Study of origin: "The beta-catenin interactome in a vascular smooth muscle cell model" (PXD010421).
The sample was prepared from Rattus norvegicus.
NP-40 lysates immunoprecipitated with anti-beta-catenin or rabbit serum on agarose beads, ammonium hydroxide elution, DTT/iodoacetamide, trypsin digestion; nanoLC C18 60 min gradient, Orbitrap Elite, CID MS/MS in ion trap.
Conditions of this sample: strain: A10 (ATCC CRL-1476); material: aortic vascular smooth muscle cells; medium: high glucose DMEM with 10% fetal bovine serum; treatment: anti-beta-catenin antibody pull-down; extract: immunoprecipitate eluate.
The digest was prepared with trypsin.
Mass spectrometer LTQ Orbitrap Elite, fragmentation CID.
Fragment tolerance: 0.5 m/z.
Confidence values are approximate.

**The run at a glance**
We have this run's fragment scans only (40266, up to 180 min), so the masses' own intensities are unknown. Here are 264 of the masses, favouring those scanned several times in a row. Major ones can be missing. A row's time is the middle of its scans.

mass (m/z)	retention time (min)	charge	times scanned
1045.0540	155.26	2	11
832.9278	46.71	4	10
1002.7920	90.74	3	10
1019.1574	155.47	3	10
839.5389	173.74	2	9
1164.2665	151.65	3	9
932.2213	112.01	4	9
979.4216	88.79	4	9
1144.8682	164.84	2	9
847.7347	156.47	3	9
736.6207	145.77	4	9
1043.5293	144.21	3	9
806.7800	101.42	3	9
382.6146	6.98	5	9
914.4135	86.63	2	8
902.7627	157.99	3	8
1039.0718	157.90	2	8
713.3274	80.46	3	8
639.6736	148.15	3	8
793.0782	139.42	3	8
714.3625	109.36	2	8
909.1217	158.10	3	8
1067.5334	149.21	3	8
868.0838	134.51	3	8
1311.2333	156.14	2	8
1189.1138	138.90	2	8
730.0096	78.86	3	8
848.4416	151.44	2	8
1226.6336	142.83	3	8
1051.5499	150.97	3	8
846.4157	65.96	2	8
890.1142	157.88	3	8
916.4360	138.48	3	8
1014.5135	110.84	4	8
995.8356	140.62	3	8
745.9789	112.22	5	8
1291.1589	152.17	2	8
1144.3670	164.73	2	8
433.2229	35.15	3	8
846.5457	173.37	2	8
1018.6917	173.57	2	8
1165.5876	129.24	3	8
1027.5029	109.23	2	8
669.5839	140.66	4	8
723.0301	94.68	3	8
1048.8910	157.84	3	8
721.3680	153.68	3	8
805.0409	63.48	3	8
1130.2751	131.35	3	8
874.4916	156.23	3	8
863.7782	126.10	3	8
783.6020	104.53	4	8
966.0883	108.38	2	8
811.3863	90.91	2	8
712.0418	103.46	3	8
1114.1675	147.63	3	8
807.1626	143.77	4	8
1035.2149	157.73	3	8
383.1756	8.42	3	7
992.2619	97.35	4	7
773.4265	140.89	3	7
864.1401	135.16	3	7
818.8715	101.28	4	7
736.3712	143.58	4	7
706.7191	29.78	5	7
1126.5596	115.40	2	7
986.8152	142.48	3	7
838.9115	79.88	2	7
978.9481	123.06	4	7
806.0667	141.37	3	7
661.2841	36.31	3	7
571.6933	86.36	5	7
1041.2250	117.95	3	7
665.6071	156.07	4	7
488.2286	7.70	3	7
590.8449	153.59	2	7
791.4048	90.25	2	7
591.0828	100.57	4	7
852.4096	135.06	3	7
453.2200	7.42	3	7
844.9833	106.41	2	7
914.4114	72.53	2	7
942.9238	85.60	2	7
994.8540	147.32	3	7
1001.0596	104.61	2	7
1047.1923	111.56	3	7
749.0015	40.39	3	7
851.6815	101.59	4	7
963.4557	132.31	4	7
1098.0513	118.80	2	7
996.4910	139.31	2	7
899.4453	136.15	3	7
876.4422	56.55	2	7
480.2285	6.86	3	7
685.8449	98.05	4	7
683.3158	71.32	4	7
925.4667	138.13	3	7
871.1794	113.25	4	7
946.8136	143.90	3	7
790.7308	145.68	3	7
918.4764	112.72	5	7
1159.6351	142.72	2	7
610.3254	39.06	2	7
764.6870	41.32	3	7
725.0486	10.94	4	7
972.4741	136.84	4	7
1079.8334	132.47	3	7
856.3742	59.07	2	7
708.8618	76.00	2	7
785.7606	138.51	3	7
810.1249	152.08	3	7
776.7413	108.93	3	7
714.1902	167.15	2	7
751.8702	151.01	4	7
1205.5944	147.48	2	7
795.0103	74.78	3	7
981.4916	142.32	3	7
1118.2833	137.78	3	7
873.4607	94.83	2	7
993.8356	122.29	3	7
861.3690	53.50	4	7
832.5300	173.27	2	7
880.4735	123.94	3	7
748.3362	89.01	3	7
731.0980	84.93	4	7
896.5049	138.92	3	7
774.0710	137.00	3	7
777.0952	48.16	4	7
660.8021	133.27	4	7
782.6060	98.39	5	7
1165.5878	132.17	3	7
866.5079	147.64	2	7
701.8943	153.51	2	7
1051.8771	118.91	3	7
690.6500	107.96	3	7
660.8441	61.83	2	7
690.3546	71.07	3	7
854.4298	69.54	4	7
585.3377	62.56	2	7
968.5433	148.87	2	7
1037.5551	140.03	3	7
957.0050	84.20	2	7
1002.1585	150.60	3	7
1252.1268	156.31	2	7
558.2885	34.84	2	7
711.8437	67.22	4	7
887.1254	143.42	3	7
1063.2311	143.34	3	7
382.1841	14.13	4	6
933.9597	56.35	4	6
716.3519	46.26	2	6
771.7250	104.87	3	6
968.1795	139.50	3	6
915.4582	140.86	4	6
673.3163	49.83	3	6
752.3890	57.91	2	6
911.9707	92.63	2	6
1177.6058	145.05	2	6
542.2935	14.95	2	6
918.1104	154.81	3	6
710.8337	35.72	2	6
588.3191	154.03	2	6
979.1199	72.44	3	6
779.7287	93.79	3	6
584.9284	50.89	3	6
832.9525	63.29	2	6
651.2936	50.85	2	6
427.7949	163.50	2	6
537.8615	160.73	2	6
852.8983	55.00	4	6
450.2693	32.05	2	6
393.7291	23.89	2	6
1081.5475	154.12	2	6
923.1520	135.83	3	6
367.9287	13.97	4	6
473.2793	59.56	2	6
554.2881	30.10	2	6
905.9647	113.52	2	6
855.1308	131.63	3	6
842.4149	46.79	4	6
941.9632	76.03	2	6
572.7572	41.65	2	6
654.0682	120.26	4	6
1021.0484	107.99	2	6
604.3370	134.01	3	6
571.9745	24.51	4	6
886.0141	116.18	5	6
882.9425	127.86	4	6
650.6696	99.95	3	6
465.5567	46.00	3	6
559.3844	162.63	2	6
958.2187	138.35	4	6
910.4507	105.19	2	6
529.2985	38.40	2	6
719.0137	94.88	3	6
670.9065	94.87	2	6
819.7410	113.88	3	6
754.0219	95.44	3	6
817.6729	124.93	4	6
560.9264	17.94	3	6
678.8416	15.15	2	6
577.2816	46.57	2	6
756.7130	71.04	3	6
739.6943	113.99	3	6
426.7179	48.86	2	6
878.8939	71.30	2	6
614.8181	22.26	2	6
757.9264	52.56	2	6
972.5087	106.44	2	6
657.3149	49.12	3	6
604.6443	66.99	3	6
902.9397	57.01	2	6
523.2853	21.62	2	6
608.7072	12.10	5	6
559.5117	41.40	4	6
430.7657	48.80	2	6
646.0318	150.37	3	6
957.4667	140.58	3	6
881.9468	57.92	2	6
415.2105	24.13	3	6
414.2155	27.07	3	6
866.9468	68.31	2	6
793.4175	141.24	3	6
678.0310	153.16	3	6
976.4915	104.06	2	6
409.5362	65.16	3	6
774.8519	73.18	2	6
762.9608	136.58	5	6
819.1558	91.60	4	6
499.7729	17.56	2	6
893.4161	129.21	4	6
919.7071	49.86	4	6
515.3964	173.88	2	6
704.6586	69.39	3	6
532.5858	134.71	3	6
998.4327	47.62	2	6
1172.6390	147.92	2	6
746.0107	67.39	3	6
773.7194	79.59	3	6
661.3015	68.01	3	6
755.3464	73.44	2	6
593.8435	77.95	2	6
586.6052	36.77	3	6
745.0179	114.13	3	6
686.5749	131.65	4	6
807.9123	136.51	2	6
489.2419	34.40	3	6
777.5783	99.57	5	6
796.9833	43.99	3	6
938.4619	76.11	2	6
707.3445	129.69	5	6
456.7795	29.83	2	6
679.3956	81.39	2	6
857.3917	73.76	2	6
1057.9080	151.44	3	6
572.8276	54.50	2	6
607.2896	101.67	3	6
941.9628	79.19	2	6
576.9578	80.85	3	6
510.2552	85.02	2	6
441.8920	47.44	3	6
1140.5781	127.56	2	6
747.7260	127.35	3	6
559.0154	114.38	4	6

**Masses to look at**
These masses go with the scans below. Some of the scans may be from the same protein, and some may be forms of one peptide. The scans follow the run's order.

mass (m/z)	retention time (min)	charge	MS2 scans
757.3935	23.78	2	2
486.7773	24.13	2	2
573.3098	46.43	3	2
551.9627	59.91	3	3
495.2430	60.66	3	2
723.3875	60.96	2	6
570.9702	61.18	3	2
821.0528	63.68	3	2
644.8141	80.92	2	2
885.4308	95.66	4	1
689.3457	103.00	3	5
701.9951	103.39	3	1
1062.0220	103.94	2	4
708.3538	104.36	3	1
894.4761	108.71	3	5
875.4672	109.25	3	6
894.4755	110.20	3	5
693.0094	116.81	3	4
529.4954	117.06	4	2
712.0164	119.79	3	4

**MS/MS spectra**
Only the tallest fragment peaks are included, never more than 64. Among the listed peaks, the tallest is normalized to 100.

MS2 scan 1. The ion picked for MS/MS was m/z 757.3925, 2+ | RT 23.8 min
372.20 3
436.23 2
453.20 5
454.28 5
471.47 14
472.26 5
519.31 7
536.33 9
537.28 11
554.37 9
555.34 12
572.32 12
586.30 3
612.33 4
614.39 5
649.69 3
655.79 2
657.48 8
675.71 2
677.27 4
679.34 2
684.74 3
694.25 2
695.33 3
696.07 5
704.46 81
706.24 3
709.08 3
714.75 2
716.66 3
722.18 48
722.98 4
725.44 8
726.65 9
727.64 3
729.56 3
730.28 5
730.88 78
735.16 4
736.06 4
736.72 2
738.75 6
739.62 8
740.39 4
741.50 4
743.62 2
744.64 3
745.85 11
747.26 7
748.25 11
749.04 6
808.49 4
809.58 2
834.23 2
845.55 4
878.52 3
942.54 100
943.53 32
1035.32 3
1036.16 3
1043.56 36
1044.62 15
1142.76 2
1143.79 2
Best hit: TVGNVTPPAQM[Oxidation]VQR
Confidence in the match: 99%
Could also be: nothing close
Ion assignments: {"372.20": "b4", "453.20": "b5-18", "454.28": "b5-17", "554.37": "b6-18", "555.34": "b6-17", "572.32": "b6", "845.55": "y7", "942.54": "y8", "943.53": "y8 M+1", "1043.56": "y9", "1044.62": "y9 M+1"}

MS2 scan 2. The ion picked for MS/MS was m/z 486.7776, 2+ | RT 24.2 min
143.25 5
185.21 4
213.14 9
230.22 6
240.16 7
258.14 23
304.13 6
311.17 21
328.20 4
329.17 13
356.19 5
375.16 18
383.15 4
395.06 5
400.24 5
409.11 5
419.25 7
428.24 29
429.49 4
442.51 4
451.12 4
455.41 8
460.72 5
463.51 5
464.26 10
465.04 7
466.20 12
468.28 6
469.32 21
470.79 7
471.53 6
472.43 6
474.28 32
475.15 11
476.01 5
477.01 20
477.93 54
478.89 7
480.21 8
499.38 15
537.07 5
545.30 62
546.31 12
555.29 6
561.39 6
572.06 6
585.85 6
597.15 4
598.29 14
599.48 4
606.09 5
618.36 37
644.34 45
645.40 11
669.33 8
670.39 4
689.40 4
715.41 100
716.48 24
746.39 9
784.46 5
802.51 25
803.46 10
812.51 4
Best hit: [Carbamidomethyl]-ISAVAVAER
Confidence in the match: 85%
Could also be: nothing close
Ion assignments: {"230.22": "a2", "240.16": "b2-18", "258.14": "b2", "304.13": "y2", "311.17": "b3-18", "329.17": "b3", "375.16": "y3", "400.24": "a4", "428.24": "b4", "474.28": "y4", "475.15": "y4 M+1", "477.93": "precursor-18(2+)", "499.38": "b5", "545.30": "y5", "546.31": "y5 M+1", "598.29": "b6", "599.48": "b6 M+1", "644.34": "y6", "645.40": "y6 M+1", "669.33": "b7", "670.39": "b7 M+1", "715.41": "y7", "716.48": "y7 M+1", "784.46": "y8-18", "802.51": "y8", "803.46": "y8 M+1"}

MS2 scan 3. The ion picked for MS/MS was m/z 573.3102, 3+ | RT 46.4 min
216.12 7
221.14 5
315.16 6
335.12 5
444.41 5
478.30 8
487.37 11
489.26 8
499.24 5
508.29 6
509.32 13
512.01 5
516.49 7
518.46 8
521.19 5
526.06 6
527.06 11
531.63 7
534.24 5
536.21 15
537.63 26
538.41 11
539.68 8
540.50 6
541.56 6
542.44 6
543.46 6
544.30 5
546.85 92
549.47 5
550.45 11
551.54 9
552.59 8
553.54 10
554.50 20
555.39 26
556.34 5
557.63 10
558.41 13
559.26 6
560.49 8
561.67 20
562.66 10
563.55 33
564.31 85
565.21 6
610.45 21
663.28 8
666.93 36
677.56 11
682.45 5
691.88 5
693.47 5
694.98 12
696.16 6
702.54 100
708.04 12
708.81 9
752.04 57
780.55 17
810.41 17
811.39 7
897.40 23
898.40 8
Best hit: [Carbamidomethyl]-TGVAINKPAEFTVDAK
Confidence in the match: 70%
Could also be: nothing close
Ion assignments: {"216.12": "b2", "489.26": "y9(2+)", "499.24": "b5", "553.54": "y10(2+)", "610.45": "y11(2+)", "666.93": "y12(2+)", "702.54": "y13(2+)", "752.04": "y14(2+)", "780.55": "y15(2+)"}

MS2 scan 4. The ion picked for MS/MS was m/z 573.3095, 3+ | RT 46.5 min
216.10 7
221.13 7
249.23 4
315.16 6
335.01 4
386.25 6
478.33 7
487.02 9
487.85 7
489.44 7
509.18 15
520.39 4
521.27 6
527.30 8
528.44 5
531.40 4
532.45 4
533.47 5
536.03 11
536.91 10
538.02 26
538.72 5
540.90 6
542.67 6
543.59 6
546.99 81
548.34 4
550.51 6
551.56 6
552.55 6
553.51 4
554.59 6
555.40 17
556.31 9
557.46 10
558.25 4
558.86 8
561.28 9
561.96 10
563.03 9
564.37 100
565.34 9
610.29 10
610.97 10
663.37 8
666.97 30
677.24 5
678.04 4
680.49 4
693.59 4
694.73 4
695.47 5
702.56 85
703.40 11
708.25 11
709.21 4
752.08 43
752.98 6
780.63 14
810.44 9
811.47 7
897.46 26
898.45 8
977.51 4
Best hit: [Carbamidomethyl]-TGVAINKPAEFTVDAK
Confidence in the match: 75%
Could also be: nothing close
Ion assignments: {"216.10": "b2", "386.25": "b4", "489.44": "y9(2+)", "533.47": "y5", "610.29": "y11(2+)", "663.37": "y6-17", "666.97": "y12(2+)", "680.49": "y6", "702.56": "y13(2+)", "752.08": "y14(2+)", "780.63": "y15(2+)", "977.51": "y9"}

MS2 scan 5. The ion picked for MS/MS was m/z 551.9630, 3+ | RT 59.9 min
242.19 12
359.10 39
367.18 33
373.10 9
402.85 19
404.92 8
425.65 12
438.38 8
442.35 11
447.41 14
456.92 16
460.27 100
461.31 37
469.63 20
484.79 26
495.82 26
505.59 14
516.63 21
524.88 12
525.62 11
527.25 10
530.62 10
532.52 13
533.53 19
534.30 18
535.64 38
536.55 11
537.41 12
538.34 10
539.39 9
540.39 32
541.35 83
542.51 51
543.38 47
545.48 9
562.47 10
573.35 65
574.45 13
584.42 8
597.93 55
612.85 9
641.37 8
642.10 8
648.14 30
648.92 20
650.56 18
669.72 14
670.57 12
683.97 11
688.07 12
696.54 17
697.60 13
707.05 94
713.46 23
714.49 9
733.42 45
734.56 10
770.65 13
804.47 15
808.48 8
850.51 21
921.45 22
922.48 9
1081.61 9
Best hit: LQISHEAAAC[Carbamidomethyl]ITALR
Confidence in the match: 99%
Could also be: nothing close
Ion assignments: {"242.19": "b2", "359.10": "y3", "367.18": "y6(2+)", "402.85": "y7(2+)", "404.92": "y11(3+)", "425.65": "b8(2+)", "438.38": "y8(2+)", "442.35": "b4 or y4-18", "460.27": "y4", "541.35": "b10(2+)", "573.35": "y5", "574.45": "y5 M+1", "597.93": "b11(2+)", "641.37": "y12-18(2+)", "648.14": "b12(2+)", "650.56": "y12(2+)", "683.97": "b13(2+)", "707.05": "y13(2+)", "733.42": "y6", "734.56": "y6 M+1", "804.47": "y7", "850.51": "b8", "921.45": "b9", "922.48": "b9 M+1", "1081.61": "b10"}

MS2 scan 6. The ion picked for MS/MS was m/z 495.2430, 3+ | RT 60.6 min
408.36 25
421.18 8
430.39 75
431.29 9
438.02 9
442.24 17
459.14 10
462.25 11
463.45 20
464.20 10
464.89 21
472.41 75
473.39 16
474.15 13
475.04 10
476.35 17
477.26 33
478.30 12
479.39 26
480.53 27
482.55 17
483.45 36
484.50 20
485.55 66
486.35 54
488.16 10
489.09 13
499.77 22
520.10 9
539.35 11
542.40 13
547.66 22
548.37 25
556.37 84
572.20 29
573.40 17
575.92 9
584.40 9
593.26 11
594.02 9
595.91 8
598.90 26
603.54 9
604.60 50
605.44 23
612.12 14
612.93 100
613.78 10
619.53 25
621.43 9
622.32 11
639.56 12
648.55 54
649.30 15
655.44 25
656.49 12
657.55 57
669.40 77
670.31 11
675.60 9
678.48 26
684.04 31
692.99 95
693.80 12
Best hit: VAQSLC[Carbamidomethyl]GEDLIIK with a calcium ion in place of two protons (+37.947 Da); the site is not settled
Confidence in the match: 40%
Could also be: nothing close
Ion assignments: {"556.37": "b10(2+)", "612.93": "b11(2+)", "657.55": "y11(2+)", "669.40": "b12(2+)", "692.99": "y12(2+)"}

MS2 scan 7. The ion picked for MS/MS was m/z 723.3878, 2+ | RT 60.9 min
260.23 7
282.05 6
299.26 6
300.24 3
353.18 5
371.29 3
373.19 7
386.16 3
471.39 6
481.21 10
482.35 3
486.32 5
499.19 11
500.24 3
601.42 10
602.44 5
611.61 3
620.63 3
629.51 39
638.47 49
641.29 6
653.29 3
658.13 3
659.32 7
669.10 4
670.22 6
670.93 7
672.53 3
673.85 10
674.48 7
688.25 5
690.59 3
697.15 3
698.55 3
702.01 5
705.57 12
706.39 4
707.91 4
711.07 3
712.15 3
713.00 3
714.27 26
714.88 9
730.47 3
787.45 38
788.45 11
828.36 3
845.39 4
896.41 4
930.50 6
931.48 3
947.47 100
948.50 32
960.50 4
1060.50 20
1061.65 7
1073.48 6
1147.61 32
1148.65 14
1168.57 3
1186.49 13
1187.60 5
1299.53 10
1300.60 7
Best hit: VAQSLC[Carbamidomethyl]GEDLIIK
Confidence in the match: 99%
Could also be: nothing close
Ion assignments: {"260.23": "y2", "282.05": "b3-17", "299.26": "b3", "373.19": "y3", "386.16": "b4", "471.39": "a5", "481.21": "b5-18", "486.32": "y4", "499.19": "b5", "500.24": "b5 M+1", "601.42": "y5", "602.44": "y5 M+1", "629.51": "y11-18(2+)", "638.47": "y11(2+)", "641.29": "b6-18", "659.32": "b6", "673.85": "y12(2+)", "714.27": "precursor-18(2+)", "730.47": "y6", "787.45": "y7", "788.45": "y7 M+1", "828.36": "b8-17", "845.39": "b8", "930.50": "y8-17", "931.48": "y8-17 M+1", "947.47": "y8", "948.50": "y8 M+1", "960.50": "b9", "1060.50": "y9", "1061.65": "y9 M+1", "1073.48": "b10", "1147.61": "y10", "1148.65": "y10 M+1", "1168.57": "b11-18", "1186.49": "b11", "1187.60": "b11 M+1", "1299.53": "b12", "1300.60": "b12 M+1"}

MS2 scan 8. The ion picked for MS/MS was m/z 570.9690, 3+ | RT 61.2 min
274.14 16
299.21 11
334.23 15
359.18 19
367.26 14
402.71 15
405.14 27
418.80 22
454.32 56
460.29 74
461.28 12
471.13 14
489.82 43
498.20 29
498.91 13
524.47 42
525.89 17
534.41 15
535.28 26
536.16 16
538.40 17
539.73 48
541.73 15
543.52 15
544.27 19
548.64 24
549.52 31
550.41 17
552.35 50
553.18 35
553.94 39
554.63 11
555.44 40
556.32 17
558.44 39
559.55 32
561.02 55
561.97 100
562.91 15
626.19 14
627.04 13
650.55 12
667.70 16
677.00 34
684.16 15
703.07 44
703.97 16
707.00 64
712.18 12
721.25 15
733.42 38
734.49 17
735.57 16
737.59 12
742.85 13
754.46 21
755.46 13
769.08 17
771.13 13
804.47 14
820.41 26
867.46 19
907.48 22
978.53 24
Compared with scan 5, the neutral mass is about 57.02 Da heavier. Recurring here: scan 5's y3, y4, y6, y7, y7(2+), y12(2+) and y13(2+). Shifted by that mass, divided by the ion's charge: scan 5's b2 to 299.21, b8 to 907.48, b8(2+) to 454.32, b9 to 978.53, b12(2+) to 677.00.
Best hit: [Carbamidomethyl]-LQISHEAAAC[Carbamidomethyl]ITALR
Confidence in the match: 85%
Could also be: nothing close
Ion assignments: {"299.21": "b2", "359.18": "y3", "402.71": "y7(2+)", "418.80": "b7(2+)", "454.32": "b8(2+)", "460.29": "y4", "461.28": "y4 M+1", "489.82": "b9(2+)", "538.40": "y10(2+)", "650.55": "y12(2+)", "677.00": "b12(2+)", "707.00": "y13(2+)", "733.42": "y6", "734.49": "y6 M+1", "769.08": "b14(2+)", "771.13": "y14(2+)", "804.47": "y7", "907.48": "b8", "978.53": "b9"}

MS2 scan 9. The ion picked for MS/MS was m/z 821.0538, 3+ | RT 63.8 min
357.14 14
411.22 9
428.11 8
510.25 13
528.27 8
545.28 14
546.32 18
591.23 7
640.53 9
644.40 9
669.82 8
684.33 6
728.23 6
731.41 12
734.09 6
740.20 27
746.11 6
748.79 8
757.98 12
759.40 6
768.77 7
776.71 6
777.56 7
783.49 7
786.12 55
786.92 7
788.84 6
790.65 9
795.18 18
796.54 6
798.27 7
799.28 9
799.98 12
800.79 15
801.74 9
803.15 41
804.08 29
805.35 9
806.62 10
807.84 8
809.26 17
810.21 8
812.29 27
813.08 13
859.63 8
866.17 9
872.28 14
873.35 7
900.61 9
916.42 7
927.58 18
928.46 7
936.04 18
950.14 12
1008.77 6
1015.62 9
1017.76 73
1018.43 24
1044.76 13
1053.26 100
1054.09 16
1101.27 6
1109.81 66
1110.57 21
Best hit: NELAYQM[Oxidation]EQDHNLQSVLQER
Confidence in the match: 99%
Could also be: nothing close
Ion assignments: {"357.14": "b3", "411.22": "b4-17", "428.11": "b4", "528.27": "y4-17", "545.28": "y4", "591.23": "b5", "644.40": "y5", "669.82": "y11(2+)", "731.41": "y6", "740.20": "y18(3+)", "798.27": "y13(2+)", "859.63": "y7", "866.17": "b14(2+) or b7", "872.28": "y14(2+)", "900.61": "b15-18(2+)", "936.04": "y15(2+)", "950.14": "b16-18(2+)", "1015.62": "b17(2+)", "1017.76": "y16(2+)", "1053.26": "y17(2+)", "1109.81": "y18(2+)"}

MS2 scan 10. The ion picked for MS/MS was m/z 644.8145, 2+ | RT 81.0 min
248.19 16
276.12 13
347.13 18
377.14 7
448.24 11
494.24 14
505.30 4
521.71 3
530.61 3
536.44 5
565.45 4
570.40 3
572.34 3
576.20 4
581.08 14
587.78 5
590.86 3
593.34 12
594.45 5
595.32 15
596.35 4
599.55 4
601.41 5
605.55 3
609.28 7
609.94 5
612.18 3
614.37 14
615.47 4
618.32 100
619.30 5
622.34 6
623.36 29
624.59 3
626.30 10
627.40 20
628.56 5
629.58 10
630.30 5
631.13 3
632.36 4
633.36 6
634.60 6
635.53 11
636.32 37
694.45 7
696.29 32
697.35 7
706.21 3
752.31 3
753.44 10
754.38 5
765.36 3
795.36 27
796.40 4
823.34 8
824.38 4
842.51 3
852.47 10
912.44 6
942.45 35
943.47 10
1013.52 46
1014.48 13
Best hit: [Carbamidomethyl]-AFAFVTFADDK
Confidence in the match: 55%
Could also be: nothing close
Ion assignments: {"248.19": "a2", "276.12": "b2", "347.13": "b3", "377.14": "y3", "448.24": "y4", "494.24": "b4", "581.08": "y10(2+)", "593.34": "b5", "594.45": "b5 M+1", "595.32": "y5", "596.35": "y5 M+1", "694.45": "b6", "696.29": "y6", "697.35": "y6 M+1", "795.36": "y7", "796.40": "y7 M+1", "823.34": "b7-18", "824.38": "b7-18 M+1", "912.44": "b8", "942.45": "y8", "943.47": "y8 M+1", "1013.52": "y9", "1014.48": "y9 M+1"}

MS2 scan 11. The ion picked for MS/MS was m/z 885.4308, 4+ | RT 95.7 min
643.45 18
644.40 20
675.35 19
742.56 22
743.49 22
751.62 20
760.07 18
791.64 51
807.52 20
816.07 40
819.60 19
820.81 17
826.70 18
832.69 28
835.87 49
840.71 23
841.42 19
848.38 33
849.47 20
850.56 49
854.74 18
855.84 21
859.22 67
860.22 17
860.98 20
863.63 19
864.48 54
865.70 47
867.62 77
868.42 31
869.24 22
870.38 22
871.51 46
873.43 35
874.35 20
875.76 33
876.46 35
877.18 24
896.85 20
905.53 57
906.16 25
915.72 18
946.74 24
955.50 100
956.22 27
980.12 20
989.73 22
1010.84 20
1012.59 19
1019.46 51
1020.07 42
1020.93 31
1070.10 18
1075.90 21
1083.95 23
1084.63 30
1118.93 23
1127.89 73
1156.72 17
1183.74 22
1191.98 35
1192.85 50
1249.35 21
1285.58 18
Best hit: KEEQEVQATLESEEVDLNAGLH[Carbamidomethyl]GNWTLENAK
Confidence in the match: 55%
Could also be: KEEQEVQATLESEEVD[Carbamidomethyl]LNAGLHGNWTLENAK - 10%
The peaks do not settle the modification site.
Ion assignments (first sequence): {"643.45": "b11(2+)", "644.40": "b5", "675.35": "y6", "743.49": "b6", "751.62": "b13(2+)", "791.64": "y14(2+)", "816.07": "b14(2+)", "848.38": "y15(2+)", "871.51": "b7", "905.53": "y16(2+)", "1019.46": "y18(2+)", "1083.95": "y19(2+)", "1127.89": "y20(2+)", "1156.72": "b10", "1191.98": "y21(2+)", "1285.58": "b11"}

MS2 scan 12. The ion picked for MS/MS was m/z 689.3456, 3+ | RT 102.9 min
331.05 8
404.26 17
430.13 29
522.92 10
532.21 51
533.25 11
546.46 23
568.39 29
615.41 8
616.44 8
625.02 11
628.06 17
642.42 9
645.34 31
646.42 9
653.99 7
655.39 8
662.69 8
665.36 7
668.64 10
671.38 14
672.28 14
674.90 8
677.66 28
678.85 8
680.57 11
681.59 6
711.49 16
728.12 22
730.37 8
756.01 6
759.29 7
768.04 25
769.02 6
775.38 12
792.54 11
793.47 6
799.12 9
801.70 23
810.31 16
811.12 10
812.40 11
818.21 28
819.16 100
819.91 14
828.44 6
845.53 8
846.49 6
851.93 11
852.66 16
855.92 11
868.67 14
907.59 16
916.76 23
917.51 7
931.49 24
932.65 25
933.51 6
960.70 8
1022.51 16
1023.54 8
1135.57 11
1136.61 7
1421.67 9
Best hit: TTQVPQYILDDFIQNDR
Confidence in the match: 99%
Could also be: nothing close
Ion assignments: {"331.05": "b3", "404.26": "y3", "430.13": "b4", "522.92": "b9(2+)", "532.21": "y4", "533.25": "y4 M+1", "568.39": "y9(2+)", "625.02": "y10(2+)", "645.34": "y5", "646.42": "y5 M+1", "655.39": "b6", "711.49": "b12(2+)", "768.04": "b13(2+)", "775.38": "y6-17", "792.54": "y6", "793.47": "y6 M+1", "819.16": "y13(2+)", "868.67": "y14(2+)", "907.59": "y7", "931.49": "b8", "932.65": "y15(2+)", "1022.51": "y8", "1023.54": "y8 M+1", "1135.57": "y9", "1136.61": "y9 M+1", "1421.67": "b12"}

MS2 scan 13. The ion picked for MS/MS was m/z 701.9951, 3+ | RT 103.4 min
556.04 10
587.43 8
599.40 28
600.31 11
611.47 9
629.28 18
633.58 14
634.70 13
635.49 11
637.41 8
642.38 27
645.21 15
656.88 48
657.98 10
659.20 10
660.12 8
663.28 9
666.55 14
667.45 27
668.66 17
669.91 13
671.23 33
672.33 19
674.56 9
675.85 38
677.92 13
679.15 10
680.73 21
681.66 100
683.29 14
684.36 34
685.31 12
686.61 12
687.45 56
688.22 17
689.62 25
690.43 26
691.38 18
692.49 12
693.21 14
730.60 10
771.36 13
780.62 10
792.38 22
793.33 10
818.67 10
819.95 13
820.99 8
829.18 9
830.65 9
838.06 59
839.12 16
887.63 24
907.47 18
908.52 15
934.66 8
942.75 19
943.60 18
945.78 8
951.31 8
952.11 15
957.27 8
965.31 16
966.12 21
Best hit: TTQVPQYILDDFIQNDR plus a calcium ion in place of two protons (+37.947 Da), site not determined
Confidence in the match: 40%
Could also be: nothing close
Ion assignments: {"587.43": "y9(2+)", "599.40": "b10(2+)", "637.41": "b6-18", "645.21": "y5", "656.88": "b11(2+)", "792.38": "y6", "793.33": "y6 M+1", "838.06": "y13(2+)", "887.63": "y14(2+)", "907.47": "y7"}

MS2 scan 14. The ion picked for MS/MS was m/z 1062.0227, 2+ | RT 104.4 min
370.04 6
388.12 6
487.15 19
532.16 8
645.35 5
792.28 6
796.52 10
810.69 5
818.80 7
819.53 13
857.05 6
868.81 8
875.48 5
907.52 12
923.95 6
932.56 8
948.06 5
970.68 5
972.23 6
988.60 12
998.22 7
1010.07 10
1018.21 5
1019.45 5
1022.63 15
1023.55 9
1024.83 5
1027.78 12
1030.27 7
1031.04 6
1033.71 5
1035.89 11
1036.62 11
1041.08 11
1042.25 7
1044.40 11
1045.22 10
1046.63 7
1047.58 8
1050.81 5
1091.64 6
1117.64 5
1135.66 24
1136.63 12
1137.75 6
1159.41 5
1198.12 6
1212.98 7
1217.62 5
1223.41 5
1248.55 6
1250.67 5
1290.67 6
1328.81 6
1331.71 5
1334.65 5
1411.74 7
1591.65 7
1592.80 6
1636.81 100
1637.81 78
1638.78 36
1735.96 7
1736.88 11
Compared with scan 12, this peptide measures about 57.02 Da heavier. The peaks in common include that scan's y4, y5, y6, y7, y8, y9, y14(2+) and y15(2+). Moved by the same mass: scan 12's b3 to 388.12, b4 to 487.15, b8 to 988.60.
Best hit: [Carbamidomethyl]-TTQVPQYILDDFIQNDR
Confidence in the match: 70%
Could also be: nothing close
Ion assignments: {"388.12": "b3", "487.15": "b4", "532.16": "y4", "645.35": "y5", "792.28": "y6", "868.81": "y14(2+)", "875.48": "b7", "907.52": "y7", "932.56": "y15(2+)", "970.68": "b8-18", "988.60": "b8", "1022.63": "y8", "1023.55": "y8 M+1", "1117.64": "y9-18", "1135.66": "y9", "1136.63": "y9 M+1", "1248.55": "y10", "1331.71": "b11", "1411.74": "y11", "1636.81": "y13", "1637.81": "y13 M+1", "1735.96": "y14"}

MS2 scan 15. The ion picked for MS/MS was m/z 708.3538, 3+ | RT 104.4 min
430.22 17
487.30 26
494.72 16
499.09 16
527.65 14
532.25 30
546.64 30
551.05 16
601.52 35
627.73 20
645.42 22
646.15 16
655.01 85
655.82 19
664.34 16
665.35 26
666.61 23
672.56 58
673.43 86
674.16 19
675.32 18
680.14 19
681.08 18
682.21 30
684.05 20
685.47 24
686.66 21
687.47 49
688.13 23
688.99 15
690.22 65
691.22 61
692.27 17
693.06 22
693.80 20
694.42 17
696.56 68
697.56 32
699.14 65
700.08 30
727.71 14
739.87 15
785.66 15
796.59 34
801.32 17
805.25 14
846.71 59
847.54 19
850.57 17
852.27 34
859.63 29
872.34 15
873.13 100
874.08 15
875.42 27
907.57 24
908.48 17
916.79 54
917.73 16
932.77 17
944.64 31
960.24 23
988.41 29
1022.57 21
Best hit: no confident match

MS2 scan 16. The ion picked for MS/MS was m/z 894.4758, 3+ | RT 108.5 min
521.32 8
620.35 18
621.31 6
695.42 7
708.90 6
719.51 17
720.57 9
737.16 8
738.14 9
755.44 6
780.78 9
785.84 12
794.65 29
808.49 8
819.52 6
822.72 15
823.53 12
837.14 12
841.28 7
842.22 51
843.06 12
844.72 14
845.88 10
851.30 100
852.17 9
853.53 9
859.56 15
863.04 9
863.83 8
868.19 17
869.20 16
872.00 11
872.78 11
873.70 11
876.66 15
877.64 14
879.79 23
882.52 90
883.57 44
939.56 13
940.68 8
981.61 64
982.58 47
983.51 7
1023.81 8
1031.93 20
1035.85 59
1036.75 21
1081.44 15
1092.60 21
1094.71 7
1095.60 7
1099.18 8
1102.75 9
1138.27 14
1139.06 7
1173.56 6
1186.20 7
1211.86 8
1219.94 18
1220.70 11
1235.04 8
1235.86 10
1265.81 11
Best hit: LVEGILH[Carbamidomethyl]APDAGWGNLVYVVNYPK
Confidence in the match: 40%
Could also be: [Carbamidomethyl]-LVEGILHAPDAGWGNLVYVVNYPK - 20%; LVE[Carbamidomethyl]GILHAPDAGWGNLVYVVNYPK - 10%
The peaks do not settle the modification site.
Ion assignments (first sequence): {"521.32": "y4", "620.35": "y5", "621.31": "y5 M+1", "708.90": "b13(2+)", "719.51": "y6", "720.57": "y6 M+1", "794.65": "b15(2+)", "819.52": "b7", "842.22": "b16-18(2+)", "851.30": "b16(2+)", "882.52": "y7", "883.57": "y7 M+1", "981.61": "y8", "982.58": "y8 M+1", "1031.93": "b19(2+)", "1081.44": "b20(2+)", "1094.71": "y9", "1102.75": "b10", "1138.27": "b21(2+)", "1173.56": "b11", "1219.94": "b22(2+)", "1235.04": "y22(2+)", "1265.81": "y11"}

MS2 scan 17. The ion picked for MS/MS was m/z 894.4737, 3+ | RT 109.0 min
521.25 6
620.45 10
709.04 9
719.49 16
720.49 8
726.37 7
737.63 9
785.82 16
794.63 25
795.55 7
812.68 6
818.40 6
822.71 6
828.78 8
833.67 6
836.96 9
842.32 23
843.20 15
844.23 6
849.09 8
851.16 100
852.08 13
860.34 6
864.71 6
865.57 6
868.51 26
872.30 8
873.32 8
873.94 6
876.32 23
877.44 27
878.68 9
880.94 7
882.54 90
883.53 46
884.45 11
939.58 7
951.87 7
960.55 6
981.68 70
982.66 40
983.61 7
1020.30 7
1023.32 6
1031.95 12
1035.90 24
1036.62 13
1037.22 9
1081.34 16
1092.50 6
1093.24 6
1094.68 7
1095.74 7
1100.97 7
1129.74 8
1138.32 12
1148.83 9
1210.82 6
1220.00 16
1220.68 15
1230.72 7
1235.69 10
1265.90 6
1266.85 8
Best hit: LVEGILHAPD[Carbamidomethyl]AGWGNLVYVVNYPK
Confidence in the match: 35%
Could also be: [Carbamidomethyl]-LVEGILHAPDAGWGNLVYVVNYPK - 25%; LVEGILH[Carbamidomethyl]APDAGWGNLVYVVNYPK - 10%
The peaks do not settle the modification site.
Ion assignments (first sequence): {"521.25": "y4", "620.45": "y5", "709.04": "b13(2+)", "719.49": "y6", "720.49": "y6 M+1", "726.37": "y12(2+)", "737.63": "b14(2+)", "794.63": "b15(2+)", "833.67": "b8", "851.16": "b16(2+)", "865.57": "y7-17", "876.32": "y15(2+)", "882.54": "y7", "883.53": "y7 M+1", "960.55": "y17(2+)", "981.68": "y8", "982.66": "y8 M+1", "1031.95": "b19(2+)", "1081.34": "b20(2+)", "1094.68": "y9", "1138.32": "b21(2+)", "1220.00": "b22(2+)", "1230.72": "b12", "1265.90": "y11"}

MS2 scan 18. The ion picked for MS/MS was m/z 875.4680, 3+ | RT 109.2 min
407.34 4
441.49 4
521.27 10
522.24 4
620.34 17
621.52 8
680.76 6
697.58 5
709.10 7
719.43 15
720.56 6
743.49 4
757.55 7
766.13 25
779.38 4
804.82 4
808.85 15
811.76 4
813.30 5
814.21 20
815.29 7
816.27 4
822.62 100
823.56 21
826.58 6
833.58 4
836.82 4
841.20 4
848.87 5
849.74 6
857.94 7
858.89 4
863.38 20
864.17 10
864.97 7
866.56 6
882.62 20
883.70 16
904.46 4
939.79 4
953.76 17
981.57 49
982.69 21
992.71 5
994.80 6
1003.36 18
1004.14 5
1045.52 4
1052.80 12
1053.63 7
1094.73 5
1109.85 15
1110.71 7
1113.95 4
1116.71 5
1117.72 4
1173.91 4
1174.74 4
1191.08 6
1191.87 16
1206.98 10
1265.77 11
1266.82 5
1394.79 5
Best hit: LVEGILHAPDAGWGNLVYVVNYPK
Confidence in the match: 99%
Could also be: nothing close
Ion assignments: {"407.34": "y3", "521.27": "y4", "522.24": "y4 M+1", "620.34": "y5", "621.52": "y5 M+1", "709.10": "b14(2+)", "719.43": "y6", "720.56": "y6 M+1", "766.13": "b15(2+)", "822.62": "b16(2+)", "833.58": "b8", "863.38": "b17-18(2+) or b17-17(2+)", "882.62": "y7", "953.76": "b18(2+)", "981.57": "y8", "982.69": "y8 M+1", "1003.36": "b19(2+)", "1045.52": "b10", "1052.80": "b20(2+)", "1094.73": "y9", "1109.85": "b21(2+)", "1116.71": "b11", "1117.72": "b11 M+1", "1191.08": "b22(2+)", "1206.98": "y22(2+)", "1265.77": "y11", "1266.82": "y11 M+1"}

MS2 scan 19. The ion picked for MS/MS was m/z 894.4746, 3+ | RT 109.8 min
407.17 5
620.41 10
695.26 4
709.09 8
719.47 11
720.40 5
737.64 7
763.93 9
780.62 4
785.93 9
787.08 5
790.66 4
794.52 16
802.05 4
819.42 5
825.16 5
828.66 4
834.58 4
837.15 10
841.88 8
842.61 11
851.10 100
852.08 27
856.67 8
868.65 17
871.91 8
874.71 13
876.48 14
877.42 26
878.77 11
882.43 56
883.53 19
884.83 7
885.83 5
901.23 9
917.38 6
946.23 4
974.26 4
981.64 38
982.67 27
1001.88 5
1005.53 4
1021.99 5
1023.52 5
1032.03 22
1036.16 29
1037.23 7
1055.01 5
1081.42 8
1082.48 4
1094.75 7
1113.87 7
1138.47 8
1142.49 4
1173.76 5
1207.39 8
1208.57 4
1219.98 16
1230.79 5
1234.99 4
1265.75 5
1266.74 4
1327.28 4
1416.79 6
Best hit: [Carbamidomethyl]-LVEGILHAPDAGWGNLVYVVNYPK
Confidence in the match: 35%
Could also be: LVEGILH[Carbamidomethyl]APDAGWGNLVYVVNYPK - 30%; LVE[Carbamidomethyl]GILHAPDAGWGNLVYVVNYPK - 20%
The peaks do not settle the modification site.
Ion assignments (first sequence): {"407.17": "y3", "620.41": "y5", "709.09": "b13(2+)", "719.47": "y6", "720.40": "y6 M+1", "737.64": "b14(2+)", "790.66": "y14(2+)", "794.52": "b15(2+)", "819.42": "b7", "851.10": "b16(2+)", "882.43": "y7", "883.53": "y7 M+1", "981.64": "y8", "982.67": "y8 M+1", "1032.03": "b19(2+)", "1081.42": "b20(2+)", "1094.75": "y9", "1113.87": "y20(2+)", "1173.76": "b11", "1219.98": "b22(2+)", "1230.79": "b12", "1265.75": "y11", "1266.74": "y11 M+1", "1416.79": "b13"}

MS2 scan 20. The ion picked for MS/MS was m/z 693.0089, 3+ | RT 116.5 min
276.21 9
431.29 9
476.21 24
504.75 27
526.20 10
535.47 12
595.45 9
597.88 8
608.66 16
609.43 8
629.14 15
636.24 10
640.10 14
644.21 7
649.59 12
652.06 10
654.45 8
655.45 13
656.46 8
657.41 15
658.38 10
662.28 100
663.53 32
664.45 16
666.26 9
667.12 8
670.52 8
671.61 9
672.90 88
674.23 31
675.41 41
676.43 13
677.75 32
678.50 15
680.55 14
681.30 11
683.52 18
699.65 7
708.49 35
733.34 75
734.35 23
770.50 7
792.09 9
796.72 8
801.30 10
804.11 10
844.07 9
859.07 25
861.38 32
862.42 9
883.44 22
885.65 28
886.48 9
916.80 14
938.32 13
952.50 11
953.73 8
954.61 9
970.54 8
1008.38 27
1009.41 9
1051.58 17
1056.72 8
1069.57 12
Best hit: FSDHVALLSVFQAWDDAR
Confidence in the match: 99%
Could also be: nothing close
Ion assignments: {"431.29": "y7(2+)", "476.21": "y4", "504.75": "y8(2+)", "535.47": "b10(2+)", "597.88": "y10(2+)", "654.45": "y11(2+)", "657.41": "b6", "662.28": "y5", "672.90": "b12(2+)", "708.49": "b13(2+)", "733.34": "y6", "734.35": "y6 M+1", "770.50": "b7", "859.07": "b15(2+)", "861.38": "y7", "862.42": "y7 M+1", "883.44": "b8", "970.54": "b9", "1008.38": "y8", "1009.41": "y8 M+1", "1051.58": "b10-18", "1069.57": "b10"}

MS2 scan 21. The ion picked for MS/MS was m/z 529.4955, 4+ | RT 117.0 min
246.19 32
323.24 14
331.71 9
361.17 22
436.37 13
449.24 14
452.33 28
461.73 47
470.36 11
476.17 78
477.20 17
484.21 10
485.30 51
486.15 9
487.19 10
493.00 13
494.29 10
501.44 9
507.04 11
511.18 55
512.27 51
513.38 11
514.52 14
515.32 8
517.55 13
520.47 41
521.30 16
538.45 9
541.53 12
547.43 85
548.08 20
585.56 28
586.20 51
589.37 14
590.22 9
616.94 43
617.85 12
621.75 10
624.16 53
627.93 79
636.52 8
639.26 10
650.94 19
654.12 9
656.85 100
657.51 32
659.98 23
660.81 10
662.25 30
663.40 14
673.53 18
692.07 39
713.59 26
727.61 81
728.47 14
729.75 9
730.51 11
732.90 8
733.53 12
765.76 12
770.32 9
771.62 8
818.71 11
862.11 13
Best hit: no peptide assigned

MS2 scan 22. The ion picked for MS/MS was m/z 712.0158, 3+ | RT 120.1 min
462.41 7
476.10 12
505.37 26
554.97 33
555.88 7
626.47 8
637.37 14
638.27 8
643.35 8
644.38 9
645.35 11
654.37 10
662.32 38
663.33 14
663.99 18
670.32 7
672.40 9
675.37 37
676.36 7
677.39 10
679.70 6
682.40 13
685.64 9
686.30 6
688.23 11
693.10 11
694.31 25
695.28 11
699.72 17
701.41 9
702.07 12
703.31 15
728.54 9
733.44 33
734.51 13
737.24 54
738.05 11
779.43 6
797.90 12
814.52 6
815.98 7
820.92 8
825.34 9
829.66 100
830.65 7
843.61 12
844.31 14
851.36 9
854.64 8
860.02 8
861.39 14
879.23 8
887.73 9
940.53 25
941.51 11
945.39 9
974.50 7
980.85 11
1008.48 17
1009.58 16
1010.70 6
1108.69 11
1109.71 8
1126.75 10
Best hit: [Carbamidomethyl]-FSDHVALLSVFQAWDDAR
Confidence in the match: 40%
Could also be: FSDH[Carbamidomethyl]VALLSVFQAWDDAR - 25%; FSD[Carbamidomethyl]HVALLSVFQAWDDAR - 5%
The peaks do not settle the modification site.
Ion assignments (first sequence): {"476.10": "y4", "637.37": "b11(2+)", "643.35": "b5", "654.37": "y11(2+)", "662.32": "y5", "663.33": "y5 M+1", "686.30": "a6", "701.41": "b12(2+)", "733.44": "y6", "734.51": "y6 M+1", "737.24": "b13(2+)", "829.66": "b14(2+)", "861.39": "y7", "887.73": "b15(2+)", "940.53": "b8", "941.51": "b8 M+1", "1008.48": "y8"}

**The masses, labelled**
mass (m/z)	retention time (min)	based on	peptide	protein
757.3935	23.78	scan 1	TVGNVTPPAQM[Oxidation]VQR	Rbm7
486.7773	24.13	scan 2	[Carbamidomethyl]-ISAVAVAER	Dhx9
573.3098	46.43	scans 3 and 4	[Carbamidomethyl]-TGVAINKPAEFTVDAK (uncertain)	Flna, if the peptide is right
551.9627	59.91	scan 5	LQISHEAAAC[Carbamidomethyl]ITALR	Dhx9
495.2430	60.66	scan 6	VAQSLC[Carbamidomethyl]GEDLIIK plus a calcium ion in place of two protons (+37.947 Da), site not determined (only a guess)	Tardbp, if the peptide is right
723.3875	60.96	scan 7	VAQSLC[Carbamidomethyl]GEDLIIK	Tardbp
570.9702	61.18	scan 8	[Carbamidomethyl]-LQISHEAAAC[Carbamidomethyl]ITALR	Dhx9
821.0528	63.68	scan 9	NELAYQM[Oxidation]EQDHNLQSVLQER	Dhx9
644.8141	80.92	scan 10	[Carbamidomethyl]-AFAFVTFADDK (uncertain)	Tardbp, if the peptide is right
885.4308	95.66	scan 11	KEEQEVQATLESEEVDLNAGLH[Carbamidomethyl]GNWTLENAK (uncertain)	Dhx9, if the peptide is right
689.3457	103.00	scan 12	TTQVPQYILDDFIQNDR	Dhx9
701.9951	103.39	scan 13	TTQVPQYILDDFIQNDR plus a calcium ion in place of two protons (+37.947 Da), site not determined (only a guess)	Dhx9, if the peptide is right
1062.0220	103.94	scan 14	[Carbamidomethyl]-TTQVPQYILDDFIQNDR (uncertain)	Dhx9, if the peptide is right
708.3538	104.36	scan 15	no label	-
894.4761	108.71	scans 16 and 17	LVEGILH[Carbamidomethyl]APDAGWGNLVYVVNYPK (only a guess)	Tardbp, if the peptide is right
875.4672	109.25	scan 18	LVEGILHAPDAGWGNLVYVVNYPK	Tardbp
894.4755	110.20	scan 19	[Carbamidomethyl]-LVEGILHAPDAGWGNLVYVVNYPK (site uncertain)	Tardbp
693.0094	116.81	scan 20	FSDHVALLSVFQAWDDAR	Dhx9
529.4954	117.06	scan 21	no label	-
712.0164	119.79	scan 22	[Carbamidomethyl]-FSDHVALLSVFQAWDDAR (only a guess)	Dhx9, if the peptide is right

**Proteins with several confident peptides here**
- Scans 2, 5, 8, 9, 12 and 20: 5 peptides of ATP-dependent RNA helicase A (Dhx9, A0A8I6ABZ7). These scans cover residues 369-388, 421-437, 451-459, 915-932 and 1093-1107 of its 1392 residues. Scans 11, 13, 14 and 22 may belong here too.
- Scans 7, 18 and 19: 2 peptides of TAR DNA-binding protein 43 (Tardbp, A0A8I6GLU8). These scans cover residues 56-79 and 239-251 of its 414 residues. Scans 6, 10, 16 and 17 may belong here too.